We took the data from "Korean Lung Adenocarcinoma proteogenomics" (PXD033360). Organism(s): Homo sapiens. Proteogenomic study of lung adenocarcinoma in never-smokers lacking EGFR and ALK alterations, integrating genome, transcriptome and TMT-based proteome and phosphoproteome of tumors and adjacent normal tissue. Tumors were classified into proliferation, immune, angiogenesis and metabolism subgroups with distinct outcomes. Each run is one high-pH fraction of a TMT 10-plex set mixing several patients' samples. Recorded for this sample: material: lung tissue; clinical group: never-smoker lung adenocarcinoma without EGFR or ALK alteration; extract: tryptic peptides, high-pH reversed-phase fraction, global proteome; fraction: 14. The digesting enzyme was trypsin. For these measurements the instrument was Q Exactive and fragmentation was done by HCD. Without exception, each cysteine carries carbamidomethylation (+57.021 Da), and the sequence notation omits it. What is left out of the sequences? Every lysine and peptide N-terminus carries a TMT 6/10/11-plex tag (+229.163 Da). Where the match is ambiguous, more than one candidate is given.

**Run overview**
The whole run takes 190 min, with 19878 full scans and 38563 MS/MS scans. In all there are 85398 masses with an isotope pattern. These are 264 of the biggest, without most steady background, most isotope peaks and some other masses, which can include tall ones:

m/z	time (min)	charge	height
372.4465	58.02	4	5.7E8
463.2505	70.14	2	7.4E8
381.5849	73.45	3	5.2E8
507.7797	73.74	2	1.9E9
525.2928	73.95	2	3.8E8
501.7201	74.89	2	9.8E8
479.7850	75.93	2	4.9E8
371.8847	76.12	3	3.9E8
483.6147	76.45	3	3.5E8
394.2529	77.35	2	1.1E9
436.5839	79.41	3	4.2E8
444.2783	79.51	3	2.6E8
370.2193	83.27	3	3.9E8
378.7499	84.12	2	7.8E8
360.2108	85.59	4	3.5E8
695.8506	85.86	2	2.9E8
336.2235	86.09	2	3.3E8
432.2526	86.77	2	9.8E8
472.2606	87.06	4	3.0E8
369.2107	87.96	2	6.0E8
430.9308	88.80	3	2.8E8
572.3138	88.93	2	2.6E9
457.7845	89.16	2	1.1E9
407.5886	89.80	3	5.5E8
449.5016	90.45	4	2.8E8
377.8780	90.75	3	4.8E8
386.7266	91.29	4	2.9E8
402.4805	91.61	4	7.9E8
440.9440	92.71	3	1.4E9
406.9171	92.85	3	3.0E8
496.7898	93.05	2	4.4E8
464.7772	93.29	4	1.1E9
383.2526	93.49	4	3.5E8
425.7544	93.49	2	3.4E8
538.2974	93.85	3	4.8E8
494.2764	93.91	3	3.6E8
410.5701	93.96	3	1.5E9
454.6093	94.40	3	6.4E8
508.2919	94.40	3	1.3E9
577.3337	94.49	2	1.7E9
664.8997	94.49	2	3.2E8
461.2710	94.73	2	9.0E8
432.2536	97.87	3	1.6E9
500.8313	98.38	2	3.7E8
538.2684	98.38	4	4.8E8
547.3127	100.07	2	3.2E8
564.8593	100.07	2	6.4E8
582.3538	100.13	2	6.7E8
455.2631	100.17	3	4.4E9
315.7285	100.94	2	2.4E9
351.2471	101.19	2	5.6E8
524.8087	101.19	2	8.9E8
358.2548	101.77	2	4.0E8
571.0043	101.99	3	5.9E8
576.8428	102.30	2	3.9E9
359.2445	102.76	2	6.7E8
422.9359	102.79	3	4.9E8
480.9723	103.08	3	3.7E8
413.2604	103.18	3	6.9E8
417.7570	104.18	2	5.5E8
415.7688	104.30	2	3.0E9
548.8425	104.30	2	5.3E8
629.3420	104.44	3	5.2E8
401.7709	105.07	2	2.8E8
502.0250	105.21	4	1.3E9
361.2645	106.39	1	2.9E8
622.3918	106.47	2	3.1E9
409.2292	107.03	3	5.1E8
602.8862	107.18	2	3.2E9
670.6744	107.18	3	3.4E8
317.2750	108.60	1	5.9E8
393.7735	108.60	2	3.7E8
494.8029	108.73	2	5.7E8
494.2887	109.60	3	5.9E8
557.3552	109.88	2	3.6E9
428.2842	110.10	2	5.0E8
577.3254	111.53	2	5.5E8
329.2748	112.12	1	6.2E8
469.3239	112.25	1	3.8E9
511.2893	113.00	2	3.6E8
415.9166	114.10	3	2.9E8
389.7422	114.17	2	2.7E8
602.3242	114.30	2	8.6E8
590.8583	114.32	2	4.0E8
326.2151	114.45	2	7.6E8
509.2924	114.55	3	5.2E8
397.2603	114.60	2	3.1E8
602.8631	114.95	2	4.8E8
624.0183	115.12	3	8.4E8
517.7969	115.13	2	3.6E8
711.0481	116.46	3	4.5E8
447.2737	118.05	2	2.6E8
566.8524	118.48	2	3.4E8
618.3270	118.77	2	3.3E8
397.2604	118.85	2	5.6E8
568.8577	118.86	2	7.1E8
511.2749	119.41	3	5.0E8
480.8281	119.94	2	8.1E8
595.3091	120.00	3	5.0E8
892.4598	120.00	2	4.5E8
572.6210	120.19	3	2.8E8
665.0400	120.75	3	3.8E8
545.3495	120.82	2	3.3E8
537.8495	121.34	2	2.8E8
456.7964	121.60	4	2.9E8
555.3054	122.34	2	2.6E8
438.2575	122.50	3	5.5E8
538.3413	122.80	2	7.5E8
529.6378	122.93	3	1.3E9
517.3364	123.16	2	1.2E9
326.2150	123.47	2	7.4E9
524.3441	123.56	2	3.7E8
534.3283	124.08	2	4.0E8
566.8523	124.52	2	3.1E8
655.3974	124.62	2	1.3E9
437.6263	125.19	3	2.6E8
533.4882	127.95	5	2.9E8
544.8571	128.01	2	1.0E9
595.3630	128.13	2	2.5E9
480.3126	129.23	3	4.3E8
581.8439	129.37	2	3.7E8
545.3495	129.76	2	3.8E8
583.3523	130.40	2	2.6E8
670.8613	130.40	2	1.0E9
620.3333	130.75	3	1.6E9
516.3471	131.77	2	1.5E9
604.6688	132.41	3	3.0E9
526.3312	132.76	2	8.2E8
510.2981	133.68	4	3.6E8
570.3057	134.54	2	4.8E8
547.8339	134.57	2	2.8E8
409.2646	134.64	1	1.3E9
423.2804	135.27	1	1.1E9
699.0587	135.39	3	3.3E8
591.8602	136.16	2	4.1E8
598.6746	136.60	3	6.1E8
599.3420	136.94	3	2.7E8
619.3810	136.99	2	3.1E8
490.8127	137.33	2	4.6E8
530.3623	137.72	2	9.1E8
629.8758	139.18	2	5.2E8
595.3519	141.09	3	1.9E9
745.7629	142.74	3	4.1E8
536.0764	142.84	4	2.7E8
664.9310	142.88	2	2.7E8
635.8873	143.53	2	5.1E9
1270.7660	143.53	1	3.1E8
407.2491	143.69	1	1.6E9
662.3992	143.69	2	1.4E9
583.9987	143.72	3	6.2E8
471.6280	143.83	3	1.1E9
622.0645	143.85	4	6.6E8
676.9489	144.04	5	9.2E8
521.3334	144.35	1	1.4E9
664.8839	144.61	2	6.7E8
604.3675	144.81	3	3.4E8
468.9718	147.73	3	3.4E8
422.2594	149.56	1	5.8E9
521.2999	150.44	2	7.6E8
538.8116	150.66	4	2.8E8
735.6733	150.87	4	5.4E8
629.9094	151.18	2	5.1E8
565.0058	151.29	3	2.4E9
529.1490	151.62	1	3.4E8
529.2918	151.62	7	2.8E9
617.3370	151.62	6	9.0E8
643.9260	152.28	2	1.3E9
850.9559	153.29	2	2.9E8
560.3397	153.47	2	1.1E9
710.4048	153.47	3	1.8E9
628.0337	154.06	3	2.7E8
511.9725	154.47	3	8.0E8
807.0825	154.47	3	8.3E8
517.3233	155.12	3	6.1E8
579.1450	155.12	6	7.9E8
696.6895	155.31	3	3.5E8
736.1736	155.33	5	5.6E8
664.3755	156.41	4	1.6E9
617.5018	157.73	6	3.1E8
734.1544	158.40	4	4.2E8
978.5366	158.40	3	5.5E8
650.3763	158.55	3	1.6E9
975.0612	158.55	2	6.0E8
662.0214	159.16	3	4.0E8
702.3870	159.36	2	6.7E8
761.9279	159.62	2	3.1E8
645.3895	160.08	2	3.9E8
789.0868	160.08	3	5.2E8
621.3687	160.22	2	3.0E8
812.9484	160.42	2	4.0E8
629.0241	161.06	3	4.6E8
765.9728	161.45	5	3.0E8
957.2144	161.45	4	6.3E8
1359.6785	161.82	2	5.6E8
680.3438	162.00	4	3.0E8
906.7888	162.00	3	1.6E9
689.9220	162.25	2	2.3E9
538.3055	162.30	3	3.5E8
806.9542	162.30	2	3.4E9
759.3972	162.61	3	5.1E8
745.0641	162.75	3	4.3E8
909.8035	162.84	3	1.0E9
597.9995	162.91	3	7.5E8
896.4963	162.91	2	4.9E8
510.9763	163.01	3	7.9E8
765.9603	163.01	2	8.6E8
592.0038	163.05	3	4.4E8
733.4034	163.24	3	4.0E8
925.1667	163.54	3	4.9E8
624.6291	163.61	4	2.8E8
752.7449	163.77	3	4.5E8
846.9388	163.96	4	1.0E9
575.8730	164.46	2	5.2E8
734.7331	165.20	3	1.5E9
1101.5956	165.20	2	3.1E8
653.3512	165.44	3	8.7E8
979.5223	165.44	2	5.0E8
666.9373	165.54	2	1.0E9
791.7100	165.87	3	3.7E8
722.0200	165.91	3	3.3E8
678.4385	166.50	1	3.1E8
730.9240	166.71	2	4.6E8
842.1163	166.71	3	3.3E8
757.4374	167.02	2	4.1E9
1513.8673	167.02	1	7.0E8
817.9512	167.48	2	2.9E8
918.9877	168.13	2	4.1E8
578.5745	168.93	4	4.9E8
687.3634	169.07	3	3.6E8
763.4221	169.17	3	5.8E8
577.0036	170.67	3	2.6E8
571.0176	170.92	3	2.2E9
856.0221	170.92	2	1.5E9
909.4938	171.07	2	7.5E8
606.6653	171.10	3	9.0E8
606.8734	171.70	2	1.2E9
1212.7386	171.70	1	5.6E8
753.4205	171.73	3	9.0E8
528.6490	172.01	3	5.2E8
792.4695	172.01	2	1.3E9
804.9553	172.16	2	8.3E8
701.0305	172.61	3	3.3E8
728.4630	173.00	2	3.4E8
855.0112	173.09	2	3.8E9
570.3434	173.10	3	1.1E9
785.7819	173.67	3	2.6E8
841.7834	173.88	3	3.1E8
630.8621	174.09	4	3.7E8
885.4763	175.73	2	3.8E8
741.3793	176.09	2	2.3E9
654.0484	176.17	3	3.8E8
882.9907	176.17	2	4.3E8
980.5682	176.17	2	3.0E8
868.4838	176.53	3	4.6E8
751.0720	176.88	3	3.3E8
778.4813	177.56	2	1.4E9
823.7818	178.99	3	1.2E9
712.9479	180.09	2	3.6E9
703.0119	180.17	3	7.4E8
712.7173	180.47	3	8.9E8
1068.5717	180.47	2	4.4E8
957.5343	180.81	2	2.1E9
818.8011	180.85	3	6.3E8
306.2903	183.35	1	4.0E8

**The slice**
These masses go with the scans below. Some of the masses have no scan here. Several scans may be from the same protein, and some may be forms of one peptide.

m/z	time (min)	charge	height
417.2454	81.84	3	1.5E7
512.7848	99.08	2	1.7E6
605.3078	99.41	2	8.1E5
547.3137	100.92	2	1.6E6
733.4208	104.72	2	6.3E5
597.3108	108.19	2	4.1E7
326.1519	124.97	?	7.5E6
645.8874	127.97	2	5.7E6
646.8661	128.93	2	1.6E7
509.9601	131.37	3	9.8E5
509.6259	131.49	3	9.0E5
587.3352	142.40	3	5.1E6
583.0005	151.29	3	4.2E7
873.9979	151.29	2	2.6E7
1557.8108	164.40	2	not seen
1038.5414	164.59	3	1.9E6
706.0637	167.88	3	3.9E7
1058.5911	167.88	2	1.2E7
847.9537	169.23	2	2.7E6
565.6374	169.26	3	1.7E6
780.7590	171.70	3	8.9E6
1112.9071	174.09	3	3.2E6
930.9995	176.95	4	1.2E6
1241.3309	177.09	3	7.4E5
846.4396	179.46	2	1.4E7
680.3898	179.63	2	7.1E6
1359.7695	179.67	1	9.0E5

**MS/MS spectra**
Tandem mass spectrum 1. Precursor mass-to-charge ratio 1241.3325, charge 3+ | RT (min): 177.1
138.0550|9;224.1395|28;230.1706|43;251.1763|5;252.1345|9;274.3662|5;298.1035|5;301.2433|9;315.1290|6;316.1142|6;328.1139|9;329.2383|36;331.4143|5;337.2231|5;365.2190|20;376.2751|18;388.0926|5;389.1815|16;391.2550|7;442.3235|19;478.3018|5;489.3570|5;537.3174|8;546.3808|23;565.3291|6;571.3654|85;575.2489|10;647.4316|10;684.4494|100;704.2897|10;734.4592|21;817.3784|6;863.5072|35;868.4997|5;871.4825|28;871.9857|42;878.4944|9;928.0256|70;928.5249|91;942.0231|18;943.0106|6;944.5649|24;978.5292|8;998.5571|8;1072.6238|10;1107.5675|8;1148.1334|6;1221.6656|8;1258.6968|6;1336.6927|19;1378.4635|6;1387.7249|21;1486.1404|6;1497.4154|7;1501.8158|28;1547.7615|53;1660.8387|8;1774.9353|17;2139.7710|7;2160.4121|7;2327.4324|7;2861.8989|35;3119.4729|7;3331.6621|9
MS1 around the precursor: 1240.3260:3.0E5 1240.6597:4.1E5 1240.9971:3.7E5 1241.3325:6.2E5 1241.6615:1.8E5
Peaks accounted for:
y(1) +K	376.2751
y(2) +L	489.3570
y(3) +G	546.3808
y(4) +T	647.4316
y(5) +S	734.4592
y(6) +E	863.5072
y(7) +D	978.5292
y(8) +E	1107.5675
y(12)	1547.7615
y(13) +L	1660.8387
b(1) +V	329.2383
b(2) +L	442.3235
b(3) +E	571.3654
b(4) +L	684.4494
b(6) +PY	944.5649
b(7) +Q	1072.6238
b(9) +GE	1258.6968
b(10) +E	1387.7249
a(1)	301.2433
int GEE-H2O	298.1035
int QGE	315.1290
int GEE	316.1142
int PDD	328.1139
int PYQ	389.1815
int PYQGE	575.2489
int PYQGEE	704.2897
tag ion	230.1706
Best match: VLELPYQGEELSM[Oxidation]VILLPDDIEDESTGLK picked at isotope +2
Confidence: confident, 99%

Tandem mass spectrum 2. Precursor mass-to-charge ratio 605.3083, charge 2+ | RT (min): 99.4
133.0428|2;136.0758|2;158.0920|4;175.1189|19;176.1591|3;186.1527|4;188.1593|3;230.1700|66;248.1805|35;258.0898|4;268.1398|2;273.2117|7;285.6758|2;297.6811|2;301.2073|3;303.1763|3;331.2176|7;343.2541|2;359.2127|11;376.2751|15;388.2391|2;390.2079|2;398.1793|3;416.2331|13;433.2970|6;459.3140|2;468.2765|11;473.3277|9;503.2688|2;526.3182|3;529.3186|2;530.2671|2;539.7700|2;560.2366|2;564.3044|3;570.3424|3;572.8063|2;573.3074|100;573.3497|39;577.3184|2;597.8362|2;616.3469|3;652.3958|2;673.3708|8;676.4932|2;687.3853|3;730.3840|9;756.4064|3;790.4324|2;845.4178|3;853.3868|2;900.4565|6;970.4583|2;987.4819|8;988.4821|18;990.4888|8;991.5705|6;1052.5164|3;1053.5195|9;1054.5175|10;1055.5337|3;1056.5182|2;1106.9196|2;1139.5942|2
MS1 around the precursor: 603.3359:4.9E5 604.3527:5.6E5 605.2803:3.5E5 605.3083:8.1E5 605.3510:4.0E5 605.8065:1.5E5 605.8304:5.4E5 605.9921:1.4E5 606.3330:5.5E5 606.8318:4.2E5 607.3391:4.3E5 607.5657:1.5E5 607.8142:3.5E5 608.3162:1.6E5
Peaks accounted for:
y(1) +R	175.1189
y(3) +GA	303.1763
y(4) +S	390.2079
b(1) +A	301.2073
b(2) +D	416.2331
b(3) +L	529.3186
b(4) +S	616.3469
b(5) +G	673.3708
y(1)-NH3	158.0920
y(6)-CH4SO	530.2671
y(8)-CH4SO	730.3840
b(6)-CH4SO	756.4064
b(8)-CH4SO	900.4565
a(1)	273.2117
a(2)	388.2391
parent-CH4SO 2+	573.3074
tag ion	230.1700
Best match: ADLSGM[Oxidation]SGAR
Confidence: fairly confident, 90%

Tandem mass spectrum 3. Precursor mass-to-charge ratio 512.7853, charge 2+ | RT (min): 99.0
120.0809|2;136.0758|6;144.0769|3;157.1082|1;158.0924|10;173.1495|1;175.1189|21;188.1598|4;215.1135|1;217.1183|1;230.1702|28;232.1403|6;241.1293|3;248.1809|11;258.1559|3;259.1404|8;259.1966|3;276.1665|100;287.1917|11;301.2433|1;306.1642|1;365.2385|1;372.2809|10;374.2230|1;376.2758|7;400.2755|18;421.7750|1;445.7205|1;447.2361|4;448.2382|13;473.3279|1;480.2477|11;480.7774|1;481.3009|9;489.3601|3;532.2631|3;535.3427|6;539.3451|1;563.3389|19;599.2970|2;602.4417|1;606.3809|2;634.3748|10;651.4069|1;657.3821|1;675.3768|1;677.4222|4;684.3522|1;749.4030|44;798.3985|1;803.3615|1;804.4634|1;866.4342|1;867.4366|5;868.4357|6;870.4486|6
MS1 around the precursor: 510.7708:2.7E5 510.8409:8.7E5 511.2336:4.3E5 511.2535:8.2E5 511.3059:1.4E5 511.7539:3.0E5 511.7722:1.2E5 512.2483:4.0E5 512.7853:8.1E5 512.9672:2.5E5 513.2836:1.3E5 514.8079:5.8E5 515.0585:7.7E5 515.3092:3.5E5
Peaks accounted for:
y(1) +R	175.1189
y(2) +T	276.1665
b(1) +G	287.1917
b(2) +L	400.2755
b(3) +Y	563.3389
b(4) +A	634.3748
b(5) +D	749.4030
y(1)-H2O	157.1082
y(1)-NH3	158.0924
y(2)-H2O	258.1559
y(2)-NH3	259.1404
a(1)	259.1966
a(2)	372.2809
a(3)	535.3427
a(4)	606.3809
imm(Y)	136.0758
tag ion	230.1702
Best match: GLYADTR
Confidence: fairly confident, 95%

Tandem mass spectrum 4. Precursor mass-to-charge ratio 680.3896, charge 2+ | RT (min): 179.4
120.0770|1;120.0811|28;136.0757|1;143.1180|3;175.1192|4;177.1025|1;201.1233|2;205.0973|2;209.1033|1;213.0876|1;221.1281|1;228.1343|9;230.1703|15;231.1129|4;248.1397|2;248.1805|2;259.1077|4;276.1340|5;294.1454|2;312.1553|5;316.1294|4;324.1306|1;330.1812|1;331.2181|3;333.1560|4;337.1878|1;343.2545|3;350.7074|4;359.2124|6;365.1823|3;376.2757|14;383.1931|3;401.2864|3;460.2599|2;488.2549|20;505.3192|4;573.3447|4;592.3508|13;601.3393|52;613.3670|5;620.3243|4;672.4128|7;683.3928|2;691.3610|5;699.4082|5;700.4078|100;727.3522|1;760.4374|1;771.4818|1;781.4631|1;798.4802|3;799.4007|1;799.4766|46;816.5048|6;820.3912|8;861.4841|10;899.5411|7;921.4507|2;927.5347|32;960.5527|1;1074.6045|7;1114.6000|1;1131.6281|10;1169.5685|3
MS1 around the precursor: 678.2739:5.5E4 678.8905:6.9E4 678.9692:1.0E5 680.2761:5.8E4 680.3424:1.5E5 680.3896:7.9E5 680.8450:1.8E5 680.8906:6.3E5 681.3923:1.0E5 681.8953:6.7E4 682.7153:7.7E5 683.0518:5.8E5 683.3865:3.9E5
Peaks accounted for:
b(1) +E	359.2124
b(2) +E	488.2549
b(3) +L	601.3393
b(4) +V	700.4078
b(5) +V	799.4766
b(6) +Q	927.5347
b(7) +F	1074.6045
b(8) +G	1131.6281
b(5)-H2O	781.4631
b(8)-NH3	1114.6000
a(1)	331.2181
a(2)	460.2599
a(3)	573.3447
a(4)	672.4128
a(5)	771.4818
a(6)	899.5411
int FG-CO	177.1025
int FG	205.0973
int VQ	228.1343
int QF-CO	248.1397
int QF	276.1340
int QFG	333.1560
imm(F)	120.0811
tag ion	230.1703
Best match: EELVVQFGIP
Confidence: confident, 99%

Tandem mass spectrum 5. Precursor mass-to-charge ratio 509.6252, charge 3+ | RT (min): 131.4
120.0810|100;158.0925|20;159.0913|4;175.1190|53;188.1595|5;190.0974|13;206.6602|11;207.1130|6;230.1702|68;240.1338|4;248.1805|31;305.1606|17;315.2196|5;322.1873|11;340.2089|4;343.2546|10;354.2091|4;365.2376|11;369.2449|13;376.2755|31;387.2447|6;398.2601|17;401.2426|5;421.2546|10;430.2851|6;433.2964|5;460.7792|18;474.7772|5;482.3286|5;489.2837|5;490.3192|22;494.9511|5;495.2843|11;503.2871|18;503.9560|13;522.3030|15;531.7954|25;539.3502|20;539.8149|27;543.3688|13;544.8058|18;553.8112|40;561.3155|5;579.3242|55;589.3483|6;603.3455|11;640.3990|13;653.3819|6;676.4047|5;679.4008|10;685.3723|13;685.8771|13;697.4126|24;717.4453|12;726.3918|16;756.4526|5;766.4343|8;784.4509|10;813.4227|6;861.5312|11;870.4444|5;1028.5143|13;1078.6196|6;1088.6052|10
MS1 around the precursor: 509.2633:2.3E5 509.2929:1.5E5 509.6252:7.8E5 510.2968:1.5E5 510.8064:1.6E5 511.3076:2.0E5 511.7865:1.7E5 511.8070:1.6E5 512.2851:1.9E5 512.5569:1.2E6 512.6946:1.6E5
Peaks accounted for:
y(1) +R	175.1190
y(2) +F	322.1873
y(3) +V	421.2546
y(4) +T	522.3030
y(5) +G	579.3242
y(6) +F	726.3918
y(7) +S	813.4227
y(8) +G	870.4444
y(10) +GT	1028.5143
b(6) 2+	401.2426
b(7) 2+ +F	474.7772
b(8) 2+ +G	503.2871
b(9) 2+ +T	553.8112
b(10) 2+ +V	603.3455
y(1)-NH3	158.0925
y(2)-NH3	305.1606
y(5)-H2O	561.3155
b(2)-NH3	482.3286
b(3)-NH3	539.3502
b(4)-NH3	640.3990
b(5)-NH3	697.4126
b(6)-NH3	784.4509
b(9)-H2O	1088.6052
b(9)-H2O 2+	544.8058
imm(F)	120.0810
tag ion	230.1702
Best match: RIGTGSFGTVFR
Confidence: confident, 99%

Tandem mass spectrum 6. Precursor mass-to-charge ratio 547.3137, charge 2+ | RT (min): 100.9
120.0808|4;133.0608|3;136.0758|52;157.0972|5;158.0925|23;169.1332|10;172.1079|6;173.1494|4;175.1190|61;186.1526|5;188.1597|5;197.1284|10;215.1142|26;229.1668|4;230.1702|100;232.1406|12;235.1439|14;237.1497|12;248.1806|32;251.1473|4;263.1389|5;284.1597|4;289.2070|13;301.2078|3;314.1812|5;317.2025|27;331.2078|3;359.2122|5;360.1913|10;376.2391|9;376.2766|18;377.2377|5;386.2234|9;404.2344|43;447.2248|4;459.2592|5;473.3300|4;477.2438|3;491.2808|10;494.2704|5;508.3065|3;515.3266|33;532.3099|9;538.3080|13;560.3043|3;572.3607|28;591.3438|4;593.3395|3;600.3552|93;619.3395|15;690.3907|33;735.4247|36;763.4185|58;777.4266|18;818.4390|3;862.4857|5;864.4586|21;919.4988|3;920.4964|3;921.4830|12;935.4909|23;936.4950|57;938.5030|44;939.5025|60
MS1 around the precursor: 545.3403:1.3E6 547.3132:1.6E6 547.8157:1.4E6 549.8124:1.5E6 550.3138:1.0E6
Peaks accounted for:
y(1) +R	175.1190
y(2) +G	232.1406
y(3) +V	331.2078
y(4) +Y	494.2704
y(5) +V	593.3395
y(6) +P	690.3907
y(7) +S	777.4266
b(1) +S	317.2025
b(2) +S	404.2344
b(4) +PV	600.3552
b(5) +Y	763.4185
b(6) +V	862.4857
y(1)-NH3	158.0925
y(2)-NH3	215.1142
y(3)-NH3	314.1812
y(4)-NH3	477.2438
b(2)-H2O	386.2234
a(1)	289.2070
a(2)	376.2391
a(4)	572.3607
a(5)	735.4247
parent-H2O 2+	538.3080
int VG	157.0972
int PV-CO	169.1332
int PV	197.1284
int VY-CO	235.1439
int VY	263.1389
int SPV	284.1597
int PVY	360.1913
int SPVY	447.2248
int PVYV	459.2592
imm(Y)	136.0758
tag ion	230.1702
Best match: SSPVYVGR
Confidence: confident, 99%

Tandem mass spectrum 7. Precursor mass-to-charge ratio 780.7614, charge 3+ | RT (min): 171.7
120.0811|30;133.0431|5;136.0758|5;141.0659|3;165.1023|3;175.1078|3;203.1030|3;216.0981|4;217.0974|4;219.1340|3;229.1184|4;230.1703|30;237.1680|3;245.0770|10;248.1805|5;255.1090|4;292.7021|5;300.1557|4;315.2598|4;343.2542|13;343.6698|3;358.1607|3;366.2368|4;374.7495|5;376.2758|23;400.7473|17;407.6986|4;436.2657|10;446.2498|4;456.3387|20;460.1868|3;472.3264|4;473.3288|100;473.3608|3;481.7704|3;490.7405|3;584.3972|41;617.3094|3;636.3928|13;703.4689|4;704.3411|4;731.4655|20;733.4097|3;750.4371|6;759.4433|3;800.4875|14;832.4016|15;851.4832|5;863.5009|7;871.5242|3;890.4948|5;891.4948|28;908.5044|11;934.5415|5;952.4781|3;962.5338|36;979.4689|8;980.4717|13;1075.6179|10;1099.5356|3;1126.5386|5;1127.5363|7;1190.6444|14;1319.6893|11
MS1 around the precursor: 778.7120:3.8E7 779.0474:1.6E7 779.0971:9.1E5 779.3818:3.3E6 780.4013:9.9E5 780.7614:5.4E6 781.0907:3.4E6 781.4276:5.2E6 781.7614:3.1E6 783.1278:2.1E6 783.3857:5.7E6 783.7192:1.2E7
Peaks accounted for:
y(1) +K	376.2758
y(2) +P	473.3288
y(2) 2+	237.1680
y(3) +Y	636.3928
y(4) +N	750.4371
y(5) +T	851.4832
y(6) +G	908.5044
b(1) +L	343.2542
b(2) +I	456.3387
b(3) +Q	584.3972
b(4) +F	731.4655
b(5) +C	891.4948
b(6) +A	962.5338
b(7) +I	1075.6179
b(8) +D	1190.6444
b(9) +E	1319.6893
y(4)-NH3	733.4097
y(6)-H2O	890.4948
a(1)	315.2598
a(4)	703.4689
a(5)	863.5009
a(6)	934.5415
int TN	216.0981
int ID	229.1184
int DE	245.0770
int AID	300.1557
int IDE	358.1607
int CAID	460.1868
imm(F)	120.0811
imm(C(cam))	133.0431
imm(Y)	136.0758
tag ion	230.1703
Best match: LIQFCAIDELGTNYPK
Confidence: confident, 99%

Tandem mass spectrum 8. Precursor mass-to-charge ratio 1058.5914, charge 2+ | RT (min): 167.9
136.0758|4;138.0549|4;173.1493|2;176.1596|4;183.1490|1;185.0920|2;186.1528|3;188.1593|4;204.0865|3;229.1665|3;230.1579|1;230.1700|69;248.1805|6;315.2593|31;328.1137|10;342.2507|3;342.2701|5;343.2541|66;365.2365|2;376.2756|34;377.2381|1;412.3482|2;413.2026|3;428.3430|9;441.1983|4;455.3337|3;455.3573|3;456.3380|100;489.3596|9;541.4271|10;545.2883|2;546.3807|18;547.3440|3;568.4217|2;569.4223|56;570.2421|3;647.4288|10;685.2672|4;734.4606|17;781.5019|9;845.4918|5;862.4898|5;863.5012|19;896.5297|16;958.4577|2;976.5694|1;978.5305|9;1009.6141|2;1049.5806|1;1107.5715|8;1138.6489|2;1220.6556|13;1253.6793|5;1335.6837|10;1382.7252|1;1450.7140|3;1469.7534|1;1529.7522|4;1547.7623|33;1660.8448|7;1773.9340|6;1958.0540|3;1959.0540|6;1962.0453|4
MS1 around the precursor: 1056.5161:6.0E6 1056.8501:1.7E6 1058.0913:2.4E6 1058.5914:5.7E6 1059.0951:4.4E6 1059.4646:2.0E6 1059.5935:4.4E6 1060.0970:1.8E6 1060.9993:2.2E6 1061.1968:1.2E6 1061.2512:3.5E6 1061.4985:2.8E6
Peaks accounted for:
y(1) +K	376.2756
y(2) +L	489.3596
y(3) +G	546.3807
y(4) +T	647.4288
y(5) +S	734.4606
y(6) +E	863.5012
y(7) +D	978.5305
y(8) +E	1107.5715
y(9) +I	1220.6556
y(10) +D	1335.6837
y(11) +D	1450.7140
y(12) +P	1547.7623
y(13) +L	1660.8448
y(14) +L	1773.9340
b(1) +I	343.2541
b(2) +L	456.3380
b(3) +L	569.4223
b(5) +PD	781.5019
b(6) +D	896.5297
b(7) +I	1009.6141
b(8) +E	1138.6489
b(9) +D	1253.6793
b(10) +E	1382.7252
b(11) +S	1469.7534
y(6)-H2O	845.4918
y(8)-H2O 2+	545.2883
y(12)-H2O	1529.7522
a(1)	315.2593
a(2)	428.3430
a(3)	541.4271
parent-H2O 2+	1049.5806
int PDD	328.1137
int LPDD	441.1983
int PDDIE	570.2421
int PDDIED	685.2672
tag ion	230.1700
Best match: ILLPDDIEDESTGLK
Confidence: confident, 99%

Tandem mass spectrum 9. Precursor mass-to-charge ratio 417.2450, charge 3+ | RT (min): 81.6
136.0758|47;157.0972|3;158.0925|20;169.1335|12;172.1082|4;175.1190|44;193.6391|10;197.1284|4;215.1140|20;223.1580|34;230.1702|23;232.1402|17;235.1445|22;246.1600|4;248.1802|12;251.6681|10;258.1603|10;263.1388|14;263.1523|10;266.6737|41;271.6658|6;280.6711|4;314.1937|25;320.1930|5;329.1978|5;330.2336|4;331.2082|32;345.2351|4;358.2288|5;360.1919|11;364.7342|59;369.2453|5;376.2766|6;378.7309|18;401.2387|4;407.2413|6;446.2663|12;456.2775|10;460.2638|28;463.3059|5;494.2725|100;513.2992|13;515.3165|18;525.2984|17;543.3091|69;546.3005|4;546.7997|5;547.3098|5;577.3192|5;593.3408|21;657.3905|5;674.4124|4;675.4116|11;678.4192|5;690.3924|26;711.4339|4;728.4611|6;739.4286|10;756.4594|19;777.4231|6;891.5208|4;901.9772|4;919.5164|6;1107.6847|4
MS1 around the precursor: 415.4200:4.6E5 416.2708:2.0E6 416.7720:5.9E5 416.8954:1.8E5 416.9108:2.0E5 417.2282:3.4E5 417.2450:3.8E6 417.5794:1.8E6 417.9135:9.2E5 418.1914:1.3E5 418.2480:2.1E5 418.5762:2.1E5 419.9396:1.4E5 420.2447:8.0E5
Compared with scan 6, this peptide measures about 156.10 Da heavier. Shared peaks include scan 6's y(1), y(2), y(3), y(4), y(5), y(6) and y(7). Shifted by that mass: scan 6's b(4) to 756.4594 (b(5) here), b(5) to 919.5164 (b(6) here).
Peaks accounted for:
y(1) +R	175.1190
y(2) +G	232.1402
y(3) +V	331.2082
y(4) +Y	494.2725
y(5) +V	593.3408
y(6) +P	690.3924
y(7) +S	777.4231
b(1) 2+ +R	193.6391
b(3) 2+ +SS	280.6711
b(4) +P	657.3905
b(4) 2+	329.1978
b(5) +V	756.4594
b(5) 2+	378.7309
b(6) +Y	919.5164
b(6) 2+	460.2638
y(1)-NH3	158.0925
y(2)-NH3	215.1140
b(2)-NH3	456.2775
b(3)-NH3	543.3091
b(3)-H2O 2+	271.6658
b(4)-H2O 2+	320.1930
b(5)-NH3	739.4286
a(5)	728.4611
a(6)	891.5208
int VG	157.0972
int PV-CO	169.1335
int PV	197.1284
int VY-CO	235.1445
int VY	263.1388
int PVY	360.1919
imm(Y)	136.0758
tag ion	230.1702
Best match: RSSPVYVGR
Confidence: confident, 99%

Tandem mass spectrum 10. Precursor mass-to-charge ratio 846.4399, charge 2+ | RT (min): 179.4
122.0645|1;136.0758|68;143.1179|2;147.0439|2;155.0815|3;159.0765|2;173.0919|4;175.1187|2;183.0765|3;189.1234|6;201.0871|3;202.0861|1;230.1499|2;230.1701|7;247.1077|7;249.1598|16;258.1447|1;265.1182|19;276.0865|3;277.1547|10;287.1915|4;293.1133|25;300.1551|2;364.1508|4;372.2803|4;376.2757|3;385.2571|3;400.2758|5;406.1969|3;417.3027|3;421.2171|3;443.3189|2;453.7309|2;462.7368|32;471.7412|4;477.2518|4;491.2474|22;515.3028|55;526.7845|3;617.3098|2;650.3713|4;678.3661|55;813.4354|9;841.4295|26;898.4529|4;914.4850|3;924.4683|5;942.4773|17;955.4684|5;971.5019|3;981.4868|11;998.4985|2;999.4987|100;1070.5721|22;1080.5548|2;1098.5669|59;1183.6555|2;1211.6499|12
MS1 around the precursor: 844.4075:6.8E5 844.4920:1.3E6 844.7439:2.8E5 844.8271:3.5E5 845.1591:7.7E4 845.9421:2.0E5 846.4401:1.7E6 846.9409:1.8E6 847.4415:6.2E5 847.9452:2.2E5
Peaks accounted for:
y(2) +AV	189.1234
b(1) +G	287.1915
b(2) +L	400.2758
b(3) +D	515.3028
b(4) +Y	678.3661
b(5) +Y	841.4295
b(6) +T	942.4773
b(7) +G	999.4987
b(8) +V	1098.5669
b(9) +I	1211.6499
y(3)-H2O	300.1551
b(6)-H2O	924.4683
b(7)-H2O	981.4868
b(8)-H2O	1080.5548
a(2)	372.2803
a(4)	650.3713
a(5)	813.4354
a(6)	914.4850
a(7)	971.5019
a(8)	1070.5721
a(9)	1183.6555
int TG	159.0765
int EA-CO	173.0919
int EA-H2O	183.0765
int EA	201.0871
int YT-H2O	247.1077
int IY-CO	249.1598
int TGV	258.1447
int YT	265.1182
int IY	277.1547
int YE	293.1133
int YEA	364.1508
int IYE	406.1969
imm(Y)	136.0758
tag ion	230.1701
Best match: GLDYYTGVIYEAV
Confidence: confident, 99%

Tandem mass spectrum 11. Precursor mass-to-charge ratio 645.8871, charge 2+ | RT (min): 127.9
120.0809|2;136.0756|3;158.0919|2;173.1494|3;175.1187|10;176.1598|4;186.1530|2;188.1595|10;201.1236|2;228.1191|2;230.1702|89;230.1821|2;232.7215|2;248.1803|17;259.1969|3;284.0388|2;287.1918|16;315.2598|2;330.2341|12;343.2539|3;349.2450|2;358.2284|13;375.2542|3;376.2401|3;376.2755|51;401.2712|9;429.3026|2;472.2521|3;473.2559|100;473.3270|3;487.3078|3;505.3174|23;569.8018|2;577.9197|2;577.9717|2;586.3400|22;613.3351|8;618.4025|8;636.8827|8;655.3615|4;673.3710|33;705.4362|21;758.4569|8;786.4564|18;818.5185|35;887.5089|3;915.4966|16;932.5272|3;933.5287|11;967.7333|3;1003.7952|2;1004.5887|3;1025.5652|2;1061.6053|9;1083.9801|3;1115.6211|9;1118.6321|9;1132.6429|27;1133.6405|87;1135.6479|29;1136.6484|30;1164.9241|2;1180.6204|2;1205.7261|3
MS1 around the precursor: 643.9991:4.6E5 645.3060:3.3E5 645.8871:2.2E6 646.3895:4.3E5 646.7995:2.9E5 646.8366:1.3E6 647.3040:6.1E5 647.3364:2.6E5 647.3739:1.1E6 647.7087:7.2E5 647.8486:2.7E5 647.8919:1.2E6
Peaks accounted for:
y(1) +K	376.2755
y(2) +E	505.3174
y(3) +L	618.4025
y(4) +S	705.4362
y(5) +L	818.5185
y(7) +AD	1004.5887
b(1) +G	287.1918
b(2) +A	358.2284
b(3) +D	473.2559
b(4) +L	586.3400
b(5) +S	673.3710
b(6) +L	786.4564
b(7) +E	915.4966
y(2)-H2O	487.3078
b(5)-H2O	655.3615
a(1)	259.1969
a(2)	330.2341
a(6)	758.4569
a(7)	887.5089
parent-H2O 2+	636.8827
int LS	201.1236
tag ion	230.1702
Best match: GADLSLEK
Confidence: confident, 99%

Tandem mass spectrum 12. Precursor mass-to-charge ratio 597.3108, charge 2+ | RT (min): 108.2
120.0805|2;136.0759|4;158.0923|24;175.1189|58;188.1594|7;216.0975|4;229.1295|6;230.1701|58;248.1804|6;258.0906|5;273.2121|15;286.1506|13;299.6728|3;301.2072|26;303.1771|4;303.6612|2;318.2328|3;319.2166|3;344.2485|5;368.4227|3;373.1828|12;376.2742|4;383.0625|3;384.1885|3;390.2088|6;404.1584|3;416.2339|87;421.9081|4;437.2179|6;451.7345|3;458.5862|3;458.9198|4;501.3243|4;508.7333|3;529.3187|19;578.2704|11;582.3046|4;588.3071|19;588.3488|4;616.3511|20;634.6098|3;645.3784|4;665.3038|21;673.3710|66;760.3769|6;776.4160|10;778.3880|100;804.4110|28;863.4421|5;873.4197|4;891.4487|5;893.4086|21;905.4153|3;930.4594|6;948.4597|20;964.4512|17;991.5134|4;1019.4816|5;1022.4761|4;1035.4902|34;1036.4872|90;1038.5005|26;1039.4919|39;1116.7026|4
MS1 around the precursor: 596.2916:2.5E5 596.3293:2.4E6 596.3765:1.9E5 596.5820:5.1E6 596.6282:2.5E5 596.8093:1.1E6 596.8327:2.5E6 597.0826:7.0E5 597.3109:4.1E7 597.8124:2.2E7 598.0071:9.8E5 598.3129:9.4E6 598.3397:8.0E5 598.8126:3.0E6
Against scan 2, the neutral mass is about 16.00 Da lighter. Recurring here: that scan's b(1), b(2), b(3), b(4), b(5), y(1), y(3) and y(4).
Peaks accounted for:
y(1) +R	175.1189
y(3) +GA	303.1771
y(4) +S	390.2088
y(6) +GM	578.2704
y(7) +S	665.3038
y(8) +L	778.3880
y(9) +D	893.4086
b(1) +A	301.2072
b(2) +D	416.2339
b(3) +L	529.3187
b(4) +S	616.3511
b(5) +G	673.3710
b(6) +M	804.4110
b(7) +S	891.4487
b(8) +G	948.4597
y(1)-NH3	158.0923
y(2)-NH3	229.1295
y(3)-NH3	286.1506
y(4)-NH3	373.1828
y(8)-H2O	760.3769
b(8)-H2O	930.4594
a(1)	273.2121
a(3)	501.3243
a(5)	645.3784
a(6)	776.4160
parent-H2O 2+	588.3071
int SGA	216.0975
tag ion	230.1701
Best match: ADLSGMSGAR
Confidence: confident, 99%

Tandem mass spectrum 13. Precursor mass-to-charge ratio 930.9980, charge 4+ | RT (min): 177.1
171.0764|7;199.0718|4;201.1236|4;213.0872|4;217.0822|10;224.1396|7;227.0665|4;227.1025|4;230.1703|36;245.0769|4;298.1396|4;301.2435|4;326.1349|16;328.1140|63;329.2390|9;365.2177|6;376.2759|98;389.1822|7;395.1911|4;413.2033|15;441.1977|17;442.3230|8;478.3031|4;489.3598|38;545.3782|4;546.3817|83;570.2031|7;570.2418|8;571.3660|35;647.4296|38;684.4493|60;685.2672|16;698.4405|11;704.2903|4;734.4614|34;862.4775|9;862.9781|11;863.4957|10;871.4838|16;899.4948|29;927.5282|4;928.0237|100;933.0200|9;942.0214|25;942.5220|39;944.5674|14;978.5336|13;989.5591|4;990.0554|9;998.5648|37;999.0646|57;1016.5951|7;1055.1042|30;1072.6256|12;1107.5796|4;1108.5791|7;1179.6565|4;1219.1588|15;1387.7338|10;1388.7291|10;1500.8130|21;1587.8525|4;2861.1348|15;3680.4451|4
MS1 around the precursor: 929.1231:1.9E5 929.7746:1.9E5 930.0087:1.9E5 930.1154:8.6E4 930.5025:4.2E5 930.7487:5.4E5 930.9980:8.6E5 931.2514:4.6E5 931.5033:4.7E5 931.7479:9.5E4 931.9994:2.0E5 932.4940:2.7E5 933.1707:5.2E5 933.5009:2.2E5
Peaks accounted for:
y(1) +K	376.2759
y(2) +L	489.3598
y(3) +G	546.3817
y(4) +T	647.4296
y(5) +S	734.4614
y(7) +DE	978.5336
y(8) +E	1107.5796
b(1) +V	329.2390
b(2) +L	442.3230
b(3) +E	571.3660
b(4) +L	684.4493
b(6) +PY	944.5674
b(7) +Q	1072.6256
b(10) +GEE	1387.7338
b(11) +L	1500.8130
b(12) +S	1587.8525
a(1)	301.2435
int ES-H2O	199.0718
int LS	201.1236
int PD	213.0872
int ES	217.0822
int ED-H2O	227.0665
int ED	245.0769
int PDD	328.1140
int PYQ	389.1822
int LPDD	441.1977
int PDDIE	570.2418
int PDDIED	685.2672
int PYQGEE	704.2903
tag ion	230.1703
y(8) isotope	1108.5791
b(10) isotope	1388.7291
Best match: VLELPYQGEELSM[Oxidation]VILLPDDIEDESTGLK picked at isotope +1
Confidence: leaning, 80%
Alternative assignments: VLELPYQGEELSMVILLP[Oxidation]DDIEDESTGLK picked at isotope +1 [doubtful, 15%]
Too few site-determining ions to place the modification firmly.

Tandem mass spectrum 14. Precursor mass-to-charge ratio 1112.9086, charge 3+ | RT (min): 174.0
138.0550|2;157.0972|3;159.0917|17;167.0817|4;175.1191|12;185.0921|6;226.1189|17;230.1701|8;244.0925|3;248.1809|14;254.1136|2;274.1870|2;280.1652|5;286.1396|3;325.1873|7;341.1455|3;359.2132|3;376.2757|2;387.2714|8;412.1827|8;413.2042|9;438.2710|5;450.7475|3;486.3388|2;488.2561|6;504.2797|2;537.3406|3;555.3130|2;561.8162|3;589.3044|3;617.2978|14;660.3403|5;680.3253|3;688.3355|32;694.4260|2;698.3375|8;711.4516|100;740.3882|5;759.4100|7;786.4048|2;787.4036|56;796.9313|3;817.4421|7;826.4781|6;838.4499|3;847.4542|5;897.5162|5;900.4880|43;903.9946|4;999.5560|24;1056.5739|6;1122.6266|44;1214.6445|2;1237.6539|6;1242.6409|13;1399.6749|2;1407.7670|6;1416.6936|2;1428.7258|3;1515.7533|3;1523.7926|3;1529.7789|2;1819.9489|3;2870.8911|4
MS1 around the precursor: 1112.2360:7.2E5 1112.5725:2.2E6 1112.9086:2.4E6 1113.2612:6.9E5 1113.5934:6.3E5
Peaks accounted for:
y(1) +R	175.1191
y(2) +V	274.1870
y(3) +L	387.2714
y(4) +V	486.3388
y(6) +PQ	711.4516
y(7) +D	826.4781
y(8) +A	897.5162
y(10) +PQ	1122.6266
y(10) 2+	561.8162
y(11) +D	1237.6539
y(13) +GL	1407.7670
y(17)	1819.9489
b(1) +E	359.2132
b(2) +E	488.2561
b(3) +E	617.2978
b(4) +A	688.3355
b(5) +V	787.4036
b(6) +L	900.4880
b(7) +V	999.5560
b(8) +G	1056.5739
b(10) +GE	1242.6409
b(11) +W	1428.7258
b(12) +S	1515.7533
y(6)-NH3	694.4260
a(3)	589.3044
a(4)	660.3403
a(5)	759.4100
a(10)	1214.6445
int VG	157.0972
int SP-H2O	167.0817
int SP	185.0921
int PQ	226.1189
int GGE	244.0925
int LDG	286.1396
int PQV	325.1873
int DPQ	341.1455
int DPQA	412.1827
int PSLD	413.2042
int PQVL	438.2710
int PQVLV	537.3406
imm(W)	159.0917
tag ion	230.1701
Best match: EEEAVLVGGEWSPSLDGLDPQADPQVLVR picked at isotope +2
Confidence: confident, 99%

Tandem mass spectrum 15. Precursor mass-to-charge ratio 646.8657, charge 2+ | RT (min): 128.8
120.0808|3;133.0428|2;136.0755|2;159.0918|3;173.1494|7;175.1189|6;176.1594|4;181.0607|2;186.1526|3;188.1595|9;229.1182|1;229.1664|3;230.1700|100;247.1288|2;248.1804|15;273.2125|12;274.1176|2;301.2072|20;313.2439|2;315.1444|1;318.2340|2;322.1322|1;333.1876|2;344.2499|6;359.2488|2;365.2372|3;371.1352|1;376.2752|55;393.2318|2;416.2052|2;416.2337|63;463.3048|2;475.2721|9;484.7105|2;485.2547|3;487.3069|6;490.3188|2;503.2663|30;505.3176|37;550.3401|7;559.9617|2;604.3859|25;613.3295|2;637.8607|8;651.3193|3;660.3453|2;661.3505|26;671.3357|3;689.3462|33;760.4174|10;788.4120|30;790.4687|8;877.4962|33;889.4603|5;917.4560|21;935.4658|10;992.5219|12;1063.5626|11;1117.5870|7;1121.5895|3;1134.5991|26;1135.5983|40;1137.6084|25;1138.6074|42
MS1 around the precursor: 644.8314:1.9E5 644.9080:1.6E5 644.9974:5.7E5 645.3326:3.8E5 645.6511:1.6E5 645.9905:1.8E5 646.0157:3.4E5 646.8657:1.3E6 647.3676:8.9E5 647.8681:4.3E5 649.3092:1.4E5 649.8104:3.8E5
Peaks accounted for:
y(1) +K	376.2752
y(2) +E	505.3176
y(3) +V	604.3859
y(4) +W	790.4687
y(5) +S	877.4962
y(6) +D	992.5219
b(1) +A	301.2072
b(2) +D	416.2337
b(3) +S	503.2663
b(4) +W	689.3462
b(5) +V	788.4120
b(6) +E	917.4560
y(1)-NH3	359.2488
y(2)-H2O	487.3069
b(3)-H2O	485.2547
b(4)-H2O	671.3357
a(1)	273.2125
a(3)	475.2721
a(4)	661.3505
a(5)	760.4174
a(6)	889.4603
parent-H2O 2+	637.8607
int VE	229.1182
int SW	274.1176
imm(W)	159.0918
tag ion	230.1700
Best match: ADSWVEK
Confidence: confident, 99%

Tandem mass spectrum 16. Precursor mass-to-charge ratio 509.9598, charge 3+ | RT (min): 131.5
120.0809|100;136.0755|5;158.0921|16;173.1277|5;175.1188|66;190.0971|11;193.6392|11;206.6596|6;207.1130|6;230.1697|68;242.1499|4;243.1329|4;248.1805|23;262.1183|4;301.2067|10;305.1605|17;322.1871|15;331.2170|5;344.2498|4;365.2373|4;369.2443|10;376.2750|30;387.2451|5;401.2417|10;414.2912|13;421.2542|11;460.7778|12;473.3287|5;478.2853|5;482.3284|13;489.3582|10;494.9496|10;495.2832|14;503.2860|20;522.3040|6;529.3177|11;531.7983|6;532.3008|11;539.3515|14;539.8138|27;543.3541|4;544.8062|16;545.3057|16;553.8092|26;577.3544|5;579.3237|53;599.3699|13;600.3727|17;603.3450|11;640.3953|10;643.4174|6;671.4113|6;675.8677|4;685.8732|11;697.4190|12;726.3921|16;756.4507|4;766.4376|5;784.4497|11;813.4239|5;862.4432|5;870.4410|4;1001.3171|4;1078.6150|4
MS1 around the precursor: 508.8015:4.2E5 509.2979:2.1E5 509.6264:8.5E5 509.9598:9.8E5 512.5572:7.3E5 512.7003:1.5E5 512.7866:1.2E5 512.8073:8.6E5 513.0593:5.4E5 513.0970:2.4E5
Peaks accounted for:
y(1) +R	175.1188
y(2) +F	322.1871
y(3) +V	421.2542
y(4) +T	522.3040
y(5) +G	579.3237
y(6) +F	726.3921
y(7) +S	813.4239
y(8) +G	870.4410
b(1) 2+ +R	193.6392
b(6) 2+	401.2417
b(8) 2+ +FG	503.2860
b(9) 2+ +T	553.8092
b(10) 2+ +V	603.3450
y(1)-NH3	158.0921
y(2)-NH3	305.1605
b(2)-NH3	482.3284
b(3)-NH3	539.3515
b(4)-NH3	640.3953
b(5)-NH3	697.4190
b(6)-NH3	784.4497
b(9)-H2O 2+	544.8062
imm(F)	120.0809
tag ion	230.1697
b(9)-H2O 2+ isotope	545.3057
Best match: RIGTGSFGTVFR picked at isotope +1
Confidence: confident, 99%

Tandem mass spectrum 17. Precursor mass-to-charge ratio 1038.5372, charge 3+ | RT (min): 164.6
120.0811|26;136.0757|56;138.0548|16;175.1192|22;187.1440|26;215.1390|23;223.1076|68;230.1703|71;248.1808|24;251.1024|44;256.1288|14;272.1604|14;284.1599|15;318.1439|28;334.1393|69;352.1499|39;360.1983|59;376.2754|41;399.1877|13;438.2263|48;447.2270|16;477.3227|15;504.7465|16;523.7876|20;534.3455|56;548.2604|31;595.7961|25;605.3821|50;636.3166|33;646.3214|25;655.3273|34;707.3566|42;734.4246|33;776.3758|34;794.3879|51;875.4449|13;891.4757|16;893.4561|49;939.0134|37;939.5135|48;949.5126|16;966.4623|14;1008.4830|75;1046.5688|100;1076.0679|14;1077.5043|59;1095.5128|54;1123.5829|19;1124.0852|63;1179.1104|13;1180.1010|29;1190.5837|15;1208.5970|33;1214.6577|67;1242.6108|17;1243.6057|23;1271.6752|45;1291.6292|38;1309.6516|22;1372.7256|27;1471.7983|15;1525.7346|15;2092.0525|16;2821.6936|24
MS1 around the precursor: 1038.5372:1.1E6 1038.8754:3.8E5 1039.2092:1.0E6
Peaks accounted for:
y(1) +K	376.2754
y(2) +T	477.3227
y(3) +G	534.3455
y(4) +A	605.3821
y(5) +E	734.4246
y(7) +SQ	949.5126
y(8) +P	1046.5688
y(8) 2+	523.7876
y(10) +PA	1214.6577
y(11) +G	1271.6752
y(12) +T	1372.7256
y(13) +V	1471.7983
b(3) +NYE	636.3166
b(4) +A	707.3566
b(5) +S	794.3879
b(6) +V	893.4561
b(7) +D	1008.4830
b(8) +S	1095.5128
b(9) +L	1208.5970
b(10) +T	1309.6516
b(5)-H2O	776.3758
b(6)-H2O	875.4449
b(8)-H2O	1077.5043
b(9)-H2O	1190.5837
b(10)-H2O	1291.6292
b(12)-H2O	1525.7346
int LT-CO	187.1440
int LT	215.1390
int TGP	256.1288
imm(F)	120.0811
imm(Y)	136.0757
tag ion	230.1703
Best match: NYEASVDSLTFSVVTGPAPSQEAGTK
Confidence: confident, 99%

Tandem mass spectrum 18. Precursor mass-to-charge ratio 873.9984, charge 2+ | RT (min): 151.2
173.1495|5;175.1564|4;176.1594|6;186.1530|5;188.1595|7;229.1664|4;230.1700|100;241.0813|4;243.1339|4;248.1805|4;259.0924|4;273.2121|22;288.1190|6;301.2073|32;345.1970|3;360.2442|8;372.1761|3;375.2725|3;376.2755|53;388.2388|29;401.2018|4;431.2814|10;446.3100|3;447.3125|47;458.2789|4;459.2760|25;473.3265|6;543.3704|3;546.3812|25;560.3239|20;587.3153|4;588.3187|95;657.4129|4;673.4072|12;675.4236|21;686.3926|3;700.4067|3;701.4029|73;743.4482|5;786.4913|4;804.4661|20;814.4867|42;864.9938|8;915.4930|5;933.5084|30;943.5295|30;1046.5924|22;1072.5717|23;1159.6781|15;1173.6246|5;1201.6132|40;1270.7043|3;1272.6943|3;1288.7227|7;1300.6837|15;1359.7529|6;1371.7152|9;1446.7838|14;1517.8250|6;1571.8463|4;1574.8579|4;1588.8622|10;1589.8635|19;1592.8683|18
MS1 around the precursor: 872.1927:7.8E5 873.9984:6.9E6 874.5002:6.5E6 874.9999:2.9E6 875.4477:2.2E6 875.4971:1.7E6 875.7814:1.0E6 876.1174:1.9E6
Peaks accounted for:
y(1) +K	376.2755
y(2) +A	447.3125
y(3) +V	546.3812
y(4) +E	675.4236
y(5) +E	804.4661
y(6) +E	933.5084
y(7) +I	1046.5924
y(8) +L	1159.6781
y(9) +E	1288.7227
y(10) +A	1359.7529
y(11) +S	1446.7838
b(1) +A	301.2073
b(2) +S	388.2388
b(3) +A	459.2760
b(4) +E	588.3187
b(5) +L	701.4029
b(6) +I	814.4867
b(7) +E	943.5295
b(8) +E	1072.5717
b(9) +E	1201.6132
b(10) +V	1300.6837
b(11) +A	1371.7152
y(4)-H2O	657.4129
y(6)-H2O	915.4930
y(9)-H2O	1270.7043
a(1)	273.2121
a(2)	360.2442
a(3)	431.2814
a(4)	560.3239
a(5)	673.4072
a(6)	786.4913
a(9)	1173.6246
a(10)	1272.6943
parent-H2O 2+	864.9938
int EE-H2O	241.0813
int EL	243.1339
int EE	259.0924
int SAE	288.1190
int IEE	372.1761
int SAEL	401.2018
tag ion	230.1700
Best match: ASAELIEEEVAK
Confidence: confident, 99%

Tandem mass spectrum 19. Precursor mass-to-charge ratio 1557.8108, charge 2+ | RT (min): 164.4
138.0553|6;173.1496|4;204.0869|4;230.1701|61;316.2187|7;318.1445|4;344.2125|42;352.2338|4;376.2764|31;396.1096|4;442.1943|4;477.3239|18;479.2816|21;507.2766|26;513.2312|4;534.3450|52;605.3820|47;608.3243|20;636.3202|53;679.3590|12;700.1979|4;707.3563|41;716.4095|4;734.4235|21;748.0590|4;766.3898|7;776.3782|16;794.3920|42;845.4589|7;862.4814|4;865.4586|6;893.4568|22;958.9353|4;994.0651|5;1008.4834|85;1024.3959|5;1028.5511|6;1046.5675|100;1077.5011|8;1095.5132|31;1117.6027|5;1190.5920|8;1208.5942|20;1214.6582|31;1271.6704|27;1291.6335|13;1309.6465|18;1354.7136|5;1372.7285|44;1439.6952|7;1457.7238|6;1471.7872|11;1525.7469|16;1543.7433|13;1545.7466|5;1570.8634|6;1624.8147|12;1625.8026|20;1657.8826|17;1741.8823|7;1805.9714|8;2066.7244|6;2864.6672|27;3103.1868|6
Peaks accounted for:
y(1) +K	376.2764
y(2) +T	477.3239
y(3) +G	534.3450
y(4) +A	605.3820
y(5) +E	734.4235
y(6) +Q	862.4814
y(8) +PS	1046.5675
y(9) +A	1117.6027
y(10) +P	1214.6582
y(11) +G	1271.6704
y(12) +T	1372.7285
y(13) +V	1471.7872
y(14) +V	1570.8634
y(15) +S	1657.8826
b(1) +N	344.2125
b(2) +Y	507.2766
b(3) +E	636.3202
b(4) +A	707.3563
b(5) +S	794.3920
b(6) +V	893.4568
b(7) +D	1008.4834
b(8) +S	1095.5132
b(9) +L	1208.5942
b(10) +T	1309.6465
b(12) +FS	1543.7433
b(14) +VV	1741.8823
y(5)-H2O	716.4095
y(6)-NH3	845.4589
y(8)-H2O	1028.5511
y(12)-H2O	1354.7136
b(5)-H2O	776.3782
b(8)-H2O	1077.5011
b(9)-H2O	1190.5920
b(10)-H2O	1291.6335
b(11)-NH3	1439.6952
b(12)-H2O	1525.7469
b(13)-H2O	1624.8147
b(13)-NH3	1625.8026
a(1)	316.2187
a(2)	479.2816
a(3)	608.3243
a(4)	679.3590
a(5)	766.3898
a(6)	865.4586
int PSQE	442.1943
int PSQEA	513.2312
tag ion	230.1701
Best match: NYEASVDSLTFSVVTGPAPSQEAGTK picked at isotope +1
Confidence: confident, 99%

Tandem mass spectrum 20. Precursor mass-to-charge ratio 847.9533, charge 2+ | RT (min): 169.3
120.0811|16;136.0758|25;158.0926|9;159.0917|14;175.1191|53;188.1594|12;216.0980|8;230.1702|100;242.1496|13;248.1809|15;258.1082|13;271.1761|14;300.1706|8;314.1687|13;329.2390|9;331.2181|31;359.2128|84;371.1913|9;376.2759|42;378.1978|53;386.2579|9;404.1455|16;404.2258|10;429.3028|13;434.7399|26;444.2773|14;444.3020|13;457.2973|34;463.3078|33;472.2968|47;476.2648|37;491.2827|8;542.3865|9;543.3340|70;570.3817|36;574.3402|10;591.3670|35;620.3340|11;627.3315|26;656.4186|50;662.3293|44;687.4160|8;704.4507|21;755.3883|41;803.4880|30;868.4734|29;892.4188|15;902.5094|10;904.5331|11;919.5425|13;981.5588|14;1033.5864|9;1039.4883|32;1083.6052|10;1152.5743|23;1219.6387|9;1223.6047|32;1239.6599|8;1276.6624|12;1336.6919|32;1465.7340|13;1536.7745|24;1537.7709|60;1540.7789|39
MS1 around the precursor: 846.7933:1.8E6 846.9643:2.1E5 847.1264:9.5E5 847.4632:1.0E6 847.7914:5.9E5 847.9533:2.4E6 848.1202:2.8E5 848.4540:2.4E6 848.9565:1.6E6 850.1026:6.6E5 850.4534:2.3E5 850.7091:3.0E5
Peaks accounted for:
y(1) +R	175.1191
y(4) +GML	476.2648
y(6) +GE	662.3293
y(8) +TE	892.4188
y(9) +F	1039.4883
y(10) +L	1152.5743
y(11) +A	1223.6047
y(12) +L	1336.6919
b(1) +E	359.2128
b(2) +L	472.2968
b(3) +A	543.3340
b(4) +L	656.4186
b(5) +F	803.4880
b(6) +T	904.5331
b(7) +E	1033.5864
b(9) +GE	1219.6387
b(10) +G	1276.6624
y(1)-NH3	158.0926
y(2)-NH3	271.1761
a(1)	331.2181
a(2)	444.3020
imm(F)	120.0811
tag ion	230.1702
Best match: ELALFTEGEGMLR
Confidence: confident, 99%

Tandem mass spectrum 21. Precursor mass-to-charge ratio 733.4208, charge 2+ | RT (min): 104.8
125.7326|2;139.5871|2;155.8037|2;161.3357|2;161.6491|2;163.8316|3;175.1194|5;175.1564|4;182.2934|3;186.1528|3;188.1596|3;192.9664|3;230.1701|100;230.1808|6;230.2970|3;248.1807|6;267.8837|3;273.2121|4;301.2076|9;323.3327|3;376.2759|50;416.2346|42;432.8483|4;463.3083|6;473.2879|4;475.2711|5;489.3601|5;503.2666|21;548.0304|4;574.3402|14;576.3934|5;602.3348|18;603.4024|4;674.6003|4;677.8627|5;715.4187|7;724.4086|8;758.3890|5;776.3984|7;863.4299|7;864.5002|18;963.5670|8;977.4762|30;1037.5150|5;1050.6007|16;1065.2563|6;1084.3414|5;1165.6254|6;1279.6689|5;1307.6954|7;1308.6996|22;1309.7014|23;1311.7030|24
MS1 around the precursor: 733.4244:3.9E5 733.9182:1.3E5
Peaks accounted for:
y(1) +K	376.2759
y(2) +I	489.3601
y(3) +N	603.4024
y(6) +SSS	864.5002
y(7) +V	963.5670
y(8) +S	1050.6007
y(9) +D	1165.6254
b(1) +A	301.2076
b(2) +D	416.2346
b(3) +S	503.2666
b(4) +V	602.3348
b(6) +SS	776.3984
b(7) +S	863.4299
b(8) +N	977.4762
b(6)-H2O	758.3890
a(1)	273.2121
a(3)	475.2711
a(4)	574.3402
parent-H2O 2+	724.4086
tag ion	230.1701
Best match: ADSVSSSNIK
Confidence: fairly confident, 90%

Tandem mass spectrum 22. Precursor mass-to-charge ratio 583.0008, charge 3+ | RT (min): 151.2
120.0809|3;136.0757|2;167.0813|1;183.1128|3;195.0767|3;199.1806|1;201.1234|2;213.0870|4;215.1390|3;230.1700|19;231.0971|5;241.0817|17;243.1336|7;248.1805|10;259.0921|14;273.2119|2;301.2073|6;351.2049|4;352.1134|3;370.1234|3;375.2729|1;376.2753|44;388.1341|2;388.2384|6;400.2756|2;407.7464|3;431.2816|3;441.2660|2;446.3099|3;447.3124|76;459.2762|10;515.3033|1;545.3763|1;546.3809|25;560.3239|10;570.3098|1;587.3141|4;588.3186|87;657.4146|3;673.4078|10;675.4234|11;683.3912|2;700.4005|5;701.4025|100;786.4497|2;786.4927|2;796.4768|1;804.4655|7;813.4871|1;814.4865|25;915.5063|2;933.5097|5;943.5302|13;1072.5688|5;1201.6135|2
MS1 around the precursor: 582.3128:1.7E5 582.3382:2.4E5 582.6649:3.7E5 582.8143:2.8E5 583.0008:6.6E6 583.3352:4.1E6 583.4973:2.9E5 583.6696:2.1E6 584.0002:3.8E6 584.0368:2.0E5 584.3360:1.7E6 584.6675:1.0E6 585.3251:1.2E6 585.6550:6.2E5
The same neutral mass as scan 18, in a different charge state and at about the same time. Shared peaks include scan 18's b(8), b(9), y(1), y(2), y(3), y(4), y(5) and y(6).
Peaks accounted for:
y(1) +K	376.2753
y(2) +A	447.3124
y(3) +V	546.3809
y(4) +E	675.4234
y(5) +E	804.4655
y(6) +E	933.5097
b(1) +A	301.2073
b(2) +S	388.2384
b(3) +A	459.2762
b(4) +E	588.3186
b(5) +L	701.4025
b(6) +I	814.4865
b(7) +E	943.5302
b(8) +E	1072.5688
b(9) +E	1201.6135
y(4)-H2O	657.4146
y(5)-H2O	786.4497
y(6)-H2O	915.5063
b(3)-H2O	441.2660
b(4)-H2O	570.3098
b(5)-H2O	683.3912
b(6)-H2O	796.4768
a(1)	273.2119
a(3)	431.2816
a(4)	560.3239
a(5)	673.4078
a(6)	786.4927
int EL-CO	215.1390
int EE-CO	231.0971
int EE-H2O	241.0817
int EL	243.1336
int EE	259.0921
int EEE-H2O	370.1234
int EEE	388.1341
tag ion	230.1700
Best match: ASAELIEEEVAK
Confidence: confident, 99%

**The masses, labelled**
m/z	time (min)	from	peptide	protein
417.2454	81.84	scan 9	RSSPVYVGR	TGM2
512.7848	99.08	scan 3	GLYADTR	NCBP3
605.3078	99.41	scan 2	ADLSGM[Oxidation]SGAR	SERPINB1
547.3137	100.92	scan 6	SSPVYVGR	TGM2
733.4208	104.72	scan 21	ADSVSSSNIK	NCBP3
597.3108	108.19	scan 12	ADLSGMSGAR	SERPINB1
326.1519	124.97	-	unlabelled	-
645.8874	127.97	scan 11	GADLSLEK	ACOX3
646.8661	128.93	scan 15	ADSWVEK	CCAR2
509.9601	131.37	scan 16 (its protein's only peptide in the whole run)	RIGTGSFGTVFR picked at isotope +1	ARAF (rests on one peptide)
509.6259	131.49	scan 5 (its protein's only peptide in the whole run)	RIGTGSFGTVFR	ARAF (rests on one peptide)
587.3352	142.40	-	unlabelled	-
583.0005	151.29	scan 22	ASAELIEEEVAK	HARS1
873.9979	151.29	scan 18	ASAELIEEEVAK	HARS1
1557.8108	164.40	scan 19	NYEASVDSLTFSVVTGPAPSQEAGTK picked at isotope +1	TGM2
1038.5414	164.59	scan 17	NYEASVDSLTFSVVTGPAPSQEAGTK	TGM2
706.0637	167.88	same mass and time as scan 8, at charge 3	ILLPDDIEDESTGLK	SERPINB1
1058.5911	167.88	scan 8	ILLPDDIEDESTGLK	SERPINB1
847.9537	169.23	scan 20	ELALFTEGEGMLR	ACOX3
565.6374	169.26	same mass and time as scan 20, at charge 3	ELALFTEGEGMLR	ACOX3
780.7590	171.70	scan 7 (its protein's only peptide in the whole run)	LIQFCAIDELGTNYPK	SAP30BP (rests on one peptide)
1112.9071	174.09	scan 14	EEEAVLVGGEWSPSLDGLDPQADPQVLVR picked at isotope +2	CCAR2
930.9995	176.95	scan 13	VLELPYQGEELSM[Oxidation]VILLPDDIEDESTGLK picked at isotope +1 (site uncertain)	SERPINB1
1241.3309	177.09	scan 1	VLELPYQGEELSM[Oxidation]VILLPDDIEDESTGLK picked at isotope +2	SERPINB1
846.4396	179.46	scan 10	GLDYYTGVIYEAV	HARS1 (or a close relative)
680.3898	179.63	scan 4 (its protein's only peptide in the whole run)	EELVVQFGIP	LAMTOR1 (rests on one peptide)
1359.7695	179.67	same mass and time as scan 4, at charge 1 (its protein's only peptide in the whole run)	EELVVQFGIP	LAMTOR1 (rests on one peptide)

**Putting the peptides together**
- Scans 1, 2, 8, 12 and 13: 3 peptides of Leukocyte elastase inhibitor (SERPINB1, P30740). These scans cover residues 216-244 and 302-311 of its 379 residues.
- Scans 3 and 21: 2 peptides of Nuclear cap-binding protein subunit 3 (NCBP3, Q53F19). These scans cover residues 442-451 and 532-538 of its 620 residues.
- Scans 6, 9, 17 and 19: 3 peptides of Protein-glutamine gamma-glutamyltransferase 2 (TGM2, P21980). These scans cover residues 49-74 and 214-222 of its 687 residues.
- Scans 10, 18 and 22: 2 peptides of Histidine--tRNA ligase, cytoplasmic (HARS1, P12081). These scans cover residues 26-37 and 327-339 of its 509 residues. 1 of the peptides could also come from a close relative.
- Scans 11 and 20: 2 peptides of Peroxisomal acyl-coenzyme A oxidase 3 (ACOX3, O15254). These scans cover residues 34-46 and 66-73 of its 700 residues.
- Scans 14 and 15: 2 peptides of Cell cycle and apoptosis regulator protein 2 (CCAR2, Q8N163). These scans cover residues 354-382 and 910-916 of its 923 residues.